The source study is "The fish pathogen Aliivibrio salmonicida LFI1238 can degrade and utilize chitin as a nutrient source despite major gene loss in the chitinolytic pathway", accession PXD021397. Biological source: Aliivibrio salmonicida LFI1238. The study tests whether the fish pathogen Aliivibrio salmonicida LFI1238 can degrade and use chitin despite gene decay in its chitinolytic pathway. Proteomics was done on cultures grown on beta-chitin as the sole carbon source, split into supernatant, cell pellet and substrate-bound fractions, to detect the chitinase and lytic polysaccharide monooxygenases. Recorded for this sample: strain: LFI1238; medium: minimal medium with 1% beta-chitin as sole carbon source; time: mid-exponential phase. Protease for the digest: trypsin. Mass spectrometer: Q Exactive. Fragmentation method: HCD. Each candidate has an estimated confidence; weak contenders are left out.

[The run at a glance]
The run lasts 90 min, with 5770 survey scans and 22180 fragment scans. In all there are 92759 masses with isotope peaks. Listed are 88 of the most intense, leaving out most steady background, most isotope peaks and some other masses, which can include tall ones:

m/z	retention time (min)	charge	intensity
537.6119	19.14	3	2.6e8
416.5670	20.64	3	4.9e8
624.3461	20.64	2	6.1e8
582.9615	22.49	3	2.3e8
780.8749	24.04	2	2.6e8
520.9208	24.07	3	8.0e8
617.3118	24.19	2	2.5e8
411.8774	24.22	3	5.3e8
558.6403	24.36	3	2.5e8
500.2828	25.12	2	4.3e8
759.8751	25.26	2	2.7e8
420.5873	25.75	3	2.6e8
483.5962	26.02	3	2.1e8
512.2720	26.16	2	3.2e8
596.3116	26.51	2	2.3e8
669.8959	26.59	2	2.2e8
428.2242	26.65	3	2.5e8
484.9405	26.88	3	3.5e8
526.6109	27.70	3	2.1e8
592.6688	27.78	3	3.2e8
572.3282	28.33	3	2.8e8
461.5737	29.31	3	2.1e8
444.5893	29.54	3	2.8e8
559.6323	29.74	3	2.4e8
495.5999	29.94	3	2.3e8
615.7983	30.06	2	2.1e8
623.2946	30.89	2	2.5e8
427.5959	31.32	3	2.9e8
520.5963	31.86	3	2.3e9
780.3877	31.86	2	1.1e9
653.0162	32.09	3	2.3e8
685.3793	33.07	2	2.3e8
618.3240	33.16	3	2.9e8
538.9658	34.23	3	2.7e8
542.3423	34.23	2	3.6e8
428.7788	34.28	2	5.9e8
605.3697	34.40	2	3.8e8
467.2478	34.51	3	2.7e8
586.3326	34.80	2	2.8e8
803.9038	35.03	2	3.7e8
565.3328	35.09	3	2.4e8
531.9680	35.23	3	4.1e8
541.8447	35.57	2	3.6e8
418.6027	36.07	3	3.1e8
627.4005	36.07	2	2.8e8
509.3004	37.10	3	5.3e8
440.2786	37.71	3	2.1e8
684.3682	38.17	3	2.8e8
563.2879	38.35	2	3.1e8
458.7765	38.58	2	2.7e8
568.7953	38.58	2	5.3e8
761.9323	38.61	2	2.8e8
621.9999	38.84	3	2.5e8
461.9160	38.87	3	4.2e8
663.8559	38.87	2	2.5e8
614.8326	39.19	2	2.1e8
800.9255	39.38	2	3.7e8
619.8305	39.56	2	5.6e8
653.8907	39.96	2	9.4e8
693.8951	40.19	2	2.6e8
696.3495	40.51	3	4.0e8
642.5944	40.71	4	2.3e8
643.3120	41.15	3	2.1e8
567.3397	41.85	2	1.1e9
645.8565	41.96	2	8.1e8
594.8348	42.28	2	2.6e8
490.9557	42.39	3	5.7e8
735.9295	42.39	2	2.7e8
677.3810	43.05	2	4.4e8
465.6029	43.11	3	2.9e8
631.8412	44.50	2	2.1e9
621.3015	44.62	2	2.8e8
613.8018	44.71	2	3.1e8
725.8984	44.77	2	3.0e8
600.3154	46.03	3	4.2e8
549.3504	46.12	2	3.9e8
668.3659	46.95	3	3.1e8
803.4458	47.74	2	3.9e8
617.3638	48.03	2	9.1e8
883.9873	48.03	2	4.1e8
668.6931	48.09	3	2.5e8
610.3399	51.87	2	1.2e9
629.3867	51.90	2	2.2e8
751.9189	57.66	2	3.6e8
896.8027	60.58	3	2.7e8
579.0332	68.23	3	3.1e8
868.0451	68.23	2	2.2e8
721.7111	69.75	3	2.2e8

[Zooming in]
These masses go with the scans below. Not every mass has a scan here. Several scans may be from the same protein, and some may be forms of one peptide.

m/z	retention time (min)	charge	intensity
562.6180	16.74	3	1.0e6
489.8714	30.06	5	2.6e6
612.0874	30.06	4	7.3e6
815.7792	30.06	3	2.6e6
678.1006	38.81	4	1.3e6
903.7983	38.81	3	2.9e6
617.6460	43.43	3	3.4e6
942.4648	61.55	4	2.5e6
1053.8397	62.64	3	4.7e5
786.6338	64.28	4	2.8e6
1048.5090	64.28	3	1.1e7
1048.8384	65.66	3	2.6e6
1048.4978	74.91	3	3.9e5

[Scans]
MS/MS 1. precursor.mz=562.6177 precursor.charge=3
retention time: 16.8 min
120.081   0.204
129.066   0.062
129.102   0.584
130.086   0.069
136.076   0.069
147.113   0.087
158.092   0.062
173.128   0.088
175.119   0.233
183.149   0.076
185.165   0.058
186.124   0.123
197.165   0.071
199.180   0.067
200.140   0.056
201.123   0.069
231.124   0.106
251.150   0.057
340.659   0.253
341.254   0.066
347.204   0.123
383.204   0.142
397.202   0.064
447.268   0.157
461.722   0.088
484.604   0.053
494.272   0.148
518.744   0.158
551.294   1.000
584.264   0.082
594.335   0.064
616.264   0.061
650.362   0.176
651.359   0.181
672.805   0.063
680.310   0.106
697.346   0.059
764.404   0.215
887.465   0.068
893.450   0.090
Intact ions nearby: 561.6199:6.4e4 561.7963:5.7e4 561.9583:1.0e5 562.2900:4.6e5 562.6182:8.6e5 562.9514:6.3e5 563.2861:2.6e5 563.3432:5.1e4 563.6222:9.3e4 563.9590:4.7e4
Identified fragments: imm F at 120.081 | b(2) at 129.066 | a(3) at 158.092 | y(1) at 175.119 | int(GK) at 186.124 | b(7)^2+ at 340.659 | y(3) at 347.204 | b(8)^2+ at 397.202 | b(9)^2+ at 461.722 | y(4) at 494.272 | b(10)^2+ at 518.744 | y(5) at 551.294 | y(6) at 650.362 | b(7) at 680.310 | y(7) at 764.404 | y(8) at 893.450
Best hit: AGGKHNDLENVGFTAR (99%)
Source protein: Alanine--tRNA ligase (alaS, B6ENH9)

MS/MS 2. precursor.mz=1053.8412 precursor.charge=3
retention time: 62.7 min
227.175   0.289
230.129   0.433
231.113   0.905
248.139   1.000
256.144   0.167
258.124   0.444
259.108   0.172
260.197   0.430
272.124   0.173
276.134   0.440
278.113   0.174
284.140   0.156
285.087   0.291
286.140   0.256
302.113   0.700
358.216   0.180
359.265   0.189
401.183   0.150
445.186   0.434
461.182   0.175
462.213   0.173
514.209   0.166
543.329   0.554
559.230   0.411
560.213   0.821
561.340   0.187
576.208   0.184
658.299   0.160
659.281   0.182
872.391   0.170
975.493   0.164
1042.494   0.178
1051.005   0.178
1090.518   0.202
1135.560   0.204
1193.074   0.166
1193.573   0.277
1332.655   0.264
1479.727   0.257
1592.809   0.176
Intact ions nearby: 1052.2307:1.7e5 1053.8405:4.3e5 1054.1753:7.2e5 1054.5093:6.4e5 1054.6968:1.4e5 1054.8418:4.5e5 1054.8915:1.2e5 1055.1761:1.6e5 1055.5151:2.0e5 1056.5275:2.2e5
Identified fragments: a(2) at 248.139 | b(2)-18 at 258.124 | b(2)-17 at 259.108 | y(2) at 260.197 | int(VDG) at 272.124 | b(2) at 276.134 | int(YN) at 278.113 | int(DGL) at 286.140 | int(WD) at 302.113 | y(3) at 359.265 | int(WDV) at 401.183 | b(3)-17 at 445.186 | b(3) at 462.213 | y(4)-18 at 543.329 | b(4)-18 at 559.230 | b(4)-17 at 560.213 | y(4) at 561.340 | b(5)-18 at 658.299 | b(5)-17 at 659.281 | b(7)-18 at 872.391 | y(8) at 975.493 | b(9)-18 at 1042.494 | y(9) at 1090.518 | y(19)^2+ at 1135.560 | y(20)^2+ at 1193.074 | y(20)^2+ M+1 at 1193.573 | y(11) at 1332.655 | y(12) at 1479.727 | y(13) at 1592.809
Best hit: QFWDVVDGLYNTELFNKDNNGEW(+15.99)VLK (40%)
Source protein: Putative outer membrane protein (VSAL_I0165, B6EPC2), if the peptide is right

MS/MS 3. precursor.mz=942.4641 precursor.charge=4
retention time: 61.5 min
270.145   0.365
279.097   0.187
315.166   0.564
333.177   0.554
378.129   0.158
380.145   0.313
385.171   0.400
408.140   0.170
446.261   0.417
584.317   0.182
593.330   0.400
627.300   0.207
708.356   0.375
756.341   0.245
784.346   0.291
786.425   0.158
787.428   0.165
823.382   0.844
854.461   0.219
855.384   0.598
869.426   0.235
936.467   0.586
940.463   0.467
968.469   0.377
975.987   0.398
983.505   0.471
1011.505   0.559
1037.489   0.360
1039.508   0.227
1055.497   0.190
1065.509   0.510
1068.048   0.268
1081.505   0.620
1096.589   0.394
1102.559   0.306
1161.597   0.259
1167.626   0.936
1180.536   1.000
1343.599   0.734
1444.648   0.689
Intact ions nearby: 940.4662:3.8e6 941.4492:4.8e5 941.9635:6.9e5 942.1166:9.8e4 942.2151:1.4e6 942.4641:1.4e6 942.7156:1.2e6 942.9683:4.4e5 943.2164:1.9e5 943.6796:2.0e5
Identified fragments: int(PTA) at 270.145 | int(YD) at 279.097 | y(3)-18 at 315.166 | y(3) at 333.177 | int(DDF) at 378.129 | int(TYD) at 380.145 | int(PTAD) at 385.171 | int(YDE) at 408.140 | y(4) at 446.261 | b(11)^2+ at 584.317 | y(5) at 593.330 | int(PTADLE) at 627.300 | y(6) at 708.356 | b(15)-18^2+ at 787.428 | y(7) at 823.382 | b(8) at 854.461 | y(8) at 936.467 | b(18)^2+ at 975.987 | b(9) at 983.505 | b(19)^2+ at 1011.505 | y(9) at 1065.509 | b(20)^2+ at 1068.048 | b(10) at 1096.589 | b(21)-18^2+ at 1102.559 | b(11) at 1167.626 | y(10) at 1180.536 | y(11) at 1343.599 | y(12) at 1444.648
Best hit: KVPTADLEELAPQKADEDALSVTYDEIDDFLEGK isolated at M+2 (99%)
Source protein: NH(3)-dependent NAD(+) synthetase (nadE, B6ERM8)

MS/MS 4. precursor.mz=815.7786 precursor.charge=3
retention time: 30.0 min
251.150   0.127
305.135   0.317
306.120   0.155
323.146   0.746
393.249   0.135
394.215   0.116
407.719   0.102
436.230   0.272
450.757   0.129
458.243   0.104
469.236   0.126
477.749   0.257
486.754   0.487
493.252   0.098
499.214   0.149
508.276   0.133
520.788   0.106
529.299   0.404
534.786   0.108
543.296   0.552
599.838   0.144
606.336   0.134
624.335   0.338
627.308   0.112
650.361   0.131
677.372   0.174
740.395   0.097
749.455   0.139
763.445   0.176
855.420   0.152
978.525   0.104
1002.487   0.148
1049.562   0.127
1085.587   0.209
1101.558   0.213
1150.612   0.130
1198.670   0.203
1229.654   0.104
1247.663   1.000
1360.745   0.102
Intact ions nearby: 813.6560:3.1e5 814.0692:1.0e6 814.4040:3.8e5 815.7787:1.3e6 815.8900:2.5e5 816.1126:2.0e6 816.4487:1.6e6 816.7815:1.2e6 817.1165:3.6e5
Identified fragments: int(HL) at 251.150 | b(3)-18 at 305.135 | b(3)-17 at 306.120 | b(3) at 323.146 | y(3) at 393.249 | b(8)^2+ at 407.719 | b(4) at 436.230 | b(9)^2+ at 458.243 | b(10)-18^2+ at 477.749 | b(10)^2+ at 486.754 | b(5) at 493.252 | int(PTAND) at 499.214 | y(4) at 508.276 | b(11)-17^2+ at 534.786 | b(11)^2+ at 543.296 | b(12)^2+ at 599.838 | b(6) at 606.336 | y(11)^2+ at 624.335 | int(PTANDK) at 627.308 | b(7) at 677.372 | y(6) at 749.455 | y(8) at 978.525 | y(9) at 1049.562 | b(11) at 1085.587 | y(10) at 1150.612 | b(12) at 1198.670 | y(11)-18 at 1229.654 | y(11) at 1247.663 | y(12) at 1360.745
Best hit: ANHLGLAHTGLLPTANDKIDFVK (99%)
Source protein: NH(3)-dependent NAD(+) synthetase (nadE, B6ERM8)

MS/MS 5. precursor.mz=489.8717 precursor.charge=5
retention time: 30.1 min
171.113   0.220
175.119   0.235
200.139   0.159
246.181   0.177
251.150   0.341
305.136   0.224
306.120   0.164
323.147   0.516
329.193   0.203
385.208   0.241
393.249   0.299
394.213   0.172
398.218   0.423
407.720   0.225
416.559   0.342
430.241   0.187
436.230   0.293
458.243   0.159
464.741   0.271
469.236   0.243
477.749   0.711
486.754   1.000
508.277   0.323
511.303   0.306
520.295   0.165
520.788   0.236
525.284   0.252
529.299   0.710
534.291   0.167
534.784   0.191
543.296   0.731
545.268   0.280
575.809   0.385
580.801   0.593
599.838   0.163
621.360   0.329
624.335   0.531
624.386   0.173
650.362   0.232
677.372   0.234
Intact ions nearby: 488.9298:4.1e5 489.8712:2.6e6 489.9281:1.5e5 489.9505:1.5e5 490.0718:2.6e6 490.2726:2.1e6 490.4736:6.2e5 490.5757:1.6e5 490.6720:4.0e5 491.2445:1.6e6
Same neutral mass as scan 4, at another charge and at about the same time. The peaks in common include that scan's b(8)^2+, b(9)^2+, b(10)^2+, b(11)^2+, b(12)^2+, y(3), y(4) and y(11)^2+.
Identified fragments: int(LG) at 171.113 | y(2) at 246.181 | int(HL) at 251.150 | b(3)-18 at 305.136 | b(3)-17 at 306.120 | b(3) at 323.147 | y(3) at 393.249 | b(8)^2+ at 407.720 | y(11)^3+ at 416.559 | b(4) at 436.230 | b(9)^2+ at 458.243 | b(10)-18^2+ at 477.749 | b(10)^2+ at 486.754 | y(4) at 508.277 | y(9)^2+ at 525.284 | b(11)-18^2+ at 534.291 | b(11)-17^2+ at 534.784 | b(11)^2+ at 543.296 | y(10)^2+ at 575.809 | b(12)^2+ at 599.838 | y(5) at 621.360 | y(11)^2+ at 624.335 | b(7) at 677.372
Best hit: ANHLGLAHTGLLPTANDKIDFVK (99%)
Source protein: NH(3)-dependent NAD(+) synthetase (nadE, B6ERM8)

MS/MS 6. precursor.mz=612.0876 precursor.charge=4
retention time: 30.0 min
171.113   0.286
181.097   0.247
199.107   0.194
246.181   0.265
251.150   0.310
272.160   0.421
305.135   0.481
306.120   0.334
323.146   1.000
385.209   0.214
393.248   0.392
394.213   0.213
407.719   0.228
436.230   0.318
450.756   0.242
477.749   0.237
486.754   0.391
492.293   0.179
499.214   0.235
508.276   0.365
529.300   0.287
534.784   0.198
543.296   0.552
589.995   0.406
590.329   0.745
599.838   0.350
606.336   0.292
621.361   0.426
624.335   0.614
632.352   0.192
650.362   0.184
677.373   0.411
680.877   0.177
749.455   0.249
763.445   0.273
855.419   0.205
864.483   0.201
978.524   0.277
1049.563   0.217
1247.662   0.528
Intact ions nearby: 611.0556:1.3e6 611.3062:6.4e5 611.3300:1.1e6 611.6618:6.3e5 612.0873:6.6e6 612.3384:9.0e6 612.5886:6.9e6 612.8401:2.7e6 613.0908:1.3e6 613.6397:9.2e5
The same neutral mass as scan 5, at another charge and at about the same time. Recurring here: scan 5's b(10)^2+, b(11)^2+, b(12)^2+, y(2), y(3), y(4), y(5) and y(11)^2+.
Identified fragments: int(LG) at 171.113 | int(PT-18) at 181.097 | int(PT) at 199.107 | y(2) at 246.181 | int(HL) at 251.150 | int(TGL) at 272.160 | b(3)-18 at 305.135 | b(3)-17 at 306.120 | b(3) at 323.146 | y(3) at 393.248 | b(8)^2+ at 407.719 | b(4) at 436.230 | b(10)-18^2+ at 477.749 | b(10)^2+ at 486.754 | int(PTAND) at 499.214 | y(4) at 508.276 | b(11)-17^2+ at 534.784 | b(11)^2+ at 543.296 | y(16)^3+ at 590.329 | b(12)^2+ at 599.838 | b(6) at 606.336 | y(5) at 621.361 | y(11)^2+ at 624.335 | b(7) at 677.373 | y(12)^2+ at 680.877 | y(6) at 749.455 | y(7) at 864.483 | y(8) at 978.524 | y(9) at 1049.563 | y(11) at 1247.662
Best hit: ANHLGLAHTGLLPTANDKIDFVK (99%)
Source protein: NH(3)-dependent NAD(+) synthetase (nadE, B6ERM8)

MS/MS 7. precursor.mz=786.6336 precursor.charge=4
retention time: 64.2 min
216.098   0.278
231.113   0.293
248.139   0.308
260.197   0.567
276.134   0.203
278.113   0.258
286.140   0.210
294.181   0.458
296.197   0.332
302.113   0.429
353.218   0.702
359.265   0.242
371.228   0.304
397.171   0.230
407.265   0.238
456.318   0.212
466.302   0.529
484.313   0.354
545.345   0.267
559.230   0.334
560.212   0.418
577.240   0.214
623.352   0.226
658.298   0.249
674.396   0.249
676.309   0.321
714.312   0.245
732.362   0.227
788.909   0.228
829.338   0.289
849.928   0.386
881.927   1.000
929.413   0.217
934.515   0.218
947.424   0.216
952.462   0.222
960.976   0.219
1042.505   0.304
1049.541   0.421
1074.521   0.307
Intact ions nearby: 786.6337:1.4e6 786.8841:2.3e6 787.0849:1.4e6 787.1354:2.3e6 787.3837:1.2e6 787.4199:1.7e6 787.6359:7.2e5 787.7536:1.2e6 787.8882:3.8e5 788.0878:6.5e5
Identified fragments: int(NT) at 216.098 | a(2) at 248.139 | y(2) at 260.197 | b(2) at 276.134 | int(YN) at 278.113 | int(DGL) at 286.140 | int(WD) at 302.113 | y(3) at 359.265 | y(4) at 545.345 | b(4)-18 at 559.230 | b(4)-17 at 560.212 | b(4) at 577.240 | b(5)-18 at 658.298 | b(5) at 676.309 | y(12)^2+ at 732.362 | y(13)^2+ at 788.909 | b(8)-18 at 929.413 | b(8) at 947.424 | y(16)-17^2+ at 952.462 | y(16)^2+ at 960.976 | y(17)^2+ at 1042.505 | y(9) at 1074.521
Best hit: QFWDVVDGLYNTELFNKDNNGEWVLK (99%)
Source protein: Putative outer membrane protein (VSAL_I0165, B6EPC2)
Looks chimeric with: ISLLGIPPSDM(+15.99)AVDWNQVIFK (3+), giving y(2) at 294.181 | y(3) at 407.265 | b(5) at 484.313 | y(7) at 934.515 | y(8) at 1049.541

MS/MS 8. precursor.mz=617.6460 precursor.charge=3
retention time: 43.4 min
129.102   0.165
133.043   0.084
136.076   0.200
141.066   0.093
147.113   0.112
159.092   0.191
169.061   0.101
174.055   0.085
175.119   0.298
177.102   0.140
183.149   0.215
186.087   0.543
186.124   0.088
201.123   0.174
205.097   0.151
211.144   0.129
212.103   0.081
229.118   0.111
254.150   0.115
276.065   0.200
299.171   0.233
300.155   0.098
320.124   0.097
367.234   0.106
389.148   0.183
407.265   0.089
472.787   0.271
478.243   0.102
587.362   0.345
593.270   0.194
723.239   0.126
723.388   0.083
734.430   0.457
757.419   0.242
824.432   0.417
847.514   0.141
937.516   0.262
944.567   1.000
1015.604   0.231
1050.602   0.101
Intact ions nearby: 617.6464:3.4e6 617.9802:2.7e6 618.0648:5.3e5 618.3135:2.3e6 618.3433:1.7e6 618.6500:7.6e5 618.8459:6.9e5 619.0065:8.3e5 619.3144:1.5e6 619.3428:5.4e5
Identified fragments: imm C(cam) at 133.043 | y(1) at 175.119 | a(2) at 177.102 | int(PL-28) at 183.149 | int(DL-28) at 201.123 | b(2) at 205.097 | int(PL) at 211.144 | int(DL) at 229.118 | int(C(+57.02)D) at 276.065 | int(DLA) at 300.155 | b(3) at 320.124 | int(C(+57.02)DL) at 389.148 | y(8)^2+ at 472.787 | y(5) at 587.362 | b(7) at 723.239 | y(6) at 734.430 | y(7) at 847.514 | y(8) at 944.567 | y(9) at 1015.604
Best hit: FGDGAC(+57.02)DLAPLFGLNKR (99%)
Source protein: NH(3)-dependent NAD(+) synthetase (nadE, B6ERM8)

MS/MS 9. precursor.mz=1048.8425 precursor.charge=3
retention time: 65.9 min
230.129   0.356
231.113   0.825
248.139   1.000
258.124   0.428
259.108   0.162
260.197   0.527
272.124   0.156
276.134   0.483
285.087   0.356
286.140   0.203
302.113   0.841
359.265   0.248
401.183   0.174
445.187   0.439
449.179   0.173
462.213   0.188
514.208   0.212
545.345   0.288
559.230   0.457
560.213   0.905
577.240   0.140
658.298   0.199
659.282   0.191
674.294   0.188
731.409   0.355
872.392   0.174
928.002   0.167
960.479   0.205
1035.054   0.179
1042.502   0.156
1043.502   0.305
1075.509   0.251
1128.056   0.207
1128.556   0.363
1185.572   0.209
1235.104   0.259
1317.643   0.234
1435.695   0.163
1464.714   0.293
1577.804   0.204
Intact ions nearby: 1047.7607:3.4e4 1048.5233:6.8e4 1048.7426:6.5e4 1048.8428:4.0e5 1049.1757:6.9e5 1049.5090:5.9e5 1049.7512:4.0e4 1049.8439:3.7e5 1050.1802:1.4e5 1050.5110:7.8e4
Compared with scan 7, this peptide measures about 1.00 Da heavier. Recurring here: that scan's b(2), b(4), y(2), y(3) and y(4). Shifted by that mass: scan 7's y(9) to 1075.509.
Identified fragments: a(2) at 248.139 | b(2)-18 at 258.124 | b(2)-17 at 259.108 | y(2) at 260.197 | int(VDG) at 272.124 | b(2) at 276.134 | int(DGL) at 286.140 | int(WD) at 302.113 | y(3) at 359.265 | int(WDV) at 401.183 | b(3)-17 at 445.187 | int(FWD) at 449.179 | b(3) at 462.213 | y(4) at 545.345 | b(4)-18 at 559.230 | b(4)-17 at 560.213 | b(4) at 577.240 | b(5)-18 at 658.298 | b(5)-17 at 659.282 | y(6) at 731.409 | b(7)-18 at 872.392 | y(8) at 960.479 | b(9)-18 at 1042.502 | y(9) at 1075.509 | y(19)^2+ at 1128.056 | y(19)^2+ M+1 at 1128.556 | y(20)^2+ at 1185.572 | y(21)^2+ at 1235.104 | y(11) at 1317.643 | y(12) at 1464.714 | y(13) at 1577.804
Best hit: QFWDVVDGLYNTELFNKDNN(+0.98)GEWVLK (90%); alternatively QFWDVVDGLYNTELFNKDN(+0.98)NGEWVLK (5%)
Source protein: Putative outer membrane protein (VSAL_I0165, B6EPC2)

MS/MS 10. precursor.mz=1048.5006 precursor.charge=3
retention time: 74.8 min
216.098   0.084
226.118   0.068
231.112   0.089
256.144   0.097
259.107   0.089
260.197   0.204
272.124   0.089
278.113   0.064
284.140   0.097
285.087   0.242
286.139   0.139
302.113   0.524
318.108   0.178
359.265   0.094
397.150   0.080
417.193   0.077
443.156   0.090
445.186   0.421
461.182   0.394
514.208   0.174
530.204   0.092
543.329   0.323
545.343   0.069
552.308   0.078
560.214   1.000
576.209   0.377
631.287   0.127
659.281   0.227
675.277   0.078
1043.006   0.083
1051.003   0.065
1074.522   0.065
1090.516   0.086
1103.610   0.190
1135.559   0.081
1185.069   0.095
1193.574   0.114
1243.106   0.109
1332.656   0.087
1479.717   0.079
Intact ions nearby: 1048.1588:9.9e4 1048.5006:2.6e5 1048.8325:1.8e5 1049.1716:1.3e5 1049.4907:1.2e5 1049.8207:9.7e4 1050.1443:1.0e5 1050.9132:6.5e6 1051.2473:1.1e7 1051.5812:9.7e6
The same neutral mass as scan 7, in a different charge state, but 11 min later. Recurring here: that scan's y(2), y(3), y(4) and y(9).
Identified fragments: b(2)-17 at 259.107 | y(2) at 260.197 | int(VDG) at 272.124 | int(DGL) at 286.139 | y(3) at 359.265 | b(3)-17 at 445.186 | y(4) at 545.343 | b(4)-17 at 560.214 | b(5)-17 at 659.281 | y(9) at 1074.522 | y(20)^2+ at 1185.069 | y(23)-18^2+ at 1332.656
Best hit: QFWDVVDGLYNTELFNKDNNGEWVLK (60%)
Source protein: Putative outer membrane protein (VSAL_I0165, B6EPC2), if the peptide is right

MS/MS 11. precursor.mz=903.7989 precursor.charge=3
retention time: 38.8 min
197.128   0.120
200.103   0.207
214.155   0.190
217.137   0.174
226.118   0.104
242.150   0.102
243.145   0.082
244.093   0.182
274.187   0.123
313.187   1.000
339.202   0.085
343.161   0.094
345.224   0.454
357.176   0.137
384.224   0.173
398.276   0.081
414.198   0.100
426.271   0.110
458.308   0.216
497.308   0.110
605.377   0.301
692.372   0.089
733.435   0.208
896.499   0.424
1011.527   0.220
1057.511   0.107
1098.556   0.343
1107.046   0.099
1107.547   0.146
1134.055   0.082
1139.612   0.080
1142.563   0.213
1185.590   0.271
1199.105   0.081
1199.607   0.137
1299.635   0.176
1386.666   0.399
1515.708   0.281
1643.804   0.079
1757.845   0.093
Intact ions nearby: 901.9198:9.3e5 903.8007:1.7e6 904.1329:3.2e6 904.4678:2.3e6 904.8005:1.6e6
Identified fragments: int(AQ) at 200.103 | int(QI-28) at 214.155 | int(QI) at 242.150 | int(NK) at 243.145 | int(NE) at 244.093 | y(2) at 274.187 | b(3) at 313.187 | int(VNE) at 343.161 | y(3) at 345.224 | int(NEL) at 357.176 | int(AQIA) at 384.224 | a(4) at 398.276 | int(AVNE) at 414.198 | b(4) at 426.271 | y(4) at 458.308 | b(5) at 497.308 | y(5) at 605.377 | y(6) at 733.435 | y(7) at 896.499 | y(8) at 1011.527 | y(18)^2+ at 1057.511 | y(9) at 1098.556 | y(19)^2+ at 1107.046 | y(19)^2+ M+1 at 1107.547 | y(20)-17^2+ at 1134.055 | y(20)^2+ at 1142.563 | y(10) at 1185.590 | y(21)^2+ at 1199.105 | y(21)^2+ M+1 at 1199.607 | y(11) at 1299.635 | y(12) at 1386.666 | y(13) at 1515.708 | y(14) at 1643.804 | y(15) at 1757.845
Best hit: LAQIAVNELNKESNSSDYQFIAVR (99%)
Source protein: NH(3)-dependent NAD(+) synthetase (nadE, B6ERM8)

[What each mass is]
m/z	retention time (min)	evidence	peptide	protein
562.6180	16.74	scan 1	AGGKHNDLENVGFTAR	alaS
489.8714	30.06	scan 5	ANHLGLAHTGLLPTANDKIDFVK	nadE
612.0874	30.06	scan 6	ANHLGLAHTGLLPTANDKIDFVK	nadE
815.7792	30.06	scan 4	ANHLGLAHTGLLPTANDKIDFVK	nadE
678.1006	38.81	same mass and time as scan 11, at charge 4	LAQIAVNELNKESNSSDYQFIAVR	nadE
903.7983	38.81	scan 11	LAQIAVNELNKESNSSDYQFIAVR	nadE
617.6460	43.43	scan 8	FGDGAC(+57.02)DLAPLFGLNKR	nadE
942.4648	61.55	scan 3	KVPTADLEELAPQKADEDALSVTYDEIDDFLEGK isolated at M+2	nadE
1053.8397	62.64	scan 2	QFWDVVDGLYNTELFNKDNNGEW(+15.99)VLK (only a guess)	Putative outer membrane protein (B6EPC2), if the peptide is right
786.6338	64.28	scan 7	QFWDVVDGLYNTELFNKDNNGEWVLK	Putative outer membrane protein (B6EPC2)
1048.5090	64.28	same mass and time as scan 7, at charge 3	QFWDVVDGLYNTELFNKDNNGEWVLK	Putative outer membrane protein (B6EPC2)
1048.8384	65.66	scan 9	QFWDVVDGLYNTELFNKDNN(+0.98)GEWVLK (site uncertain)	Putative outer membrane protein (B6EPC2)
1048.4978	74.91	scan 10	QFWDVVDGLYNTELFNKDNNGEWVLK (uncertain)	Putative outer membrane protein (B6EPC2), if the peptide is right

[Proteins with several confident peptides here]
- Scans 3, 4, 5, 6, 8 and 11: 4 peptides of NH(3)-dependent NAD(+) synthetase (nadE, B6ERM8). These scans cover residues 56-79, 118-140, 180-196 and 214-247 of its 276 residues.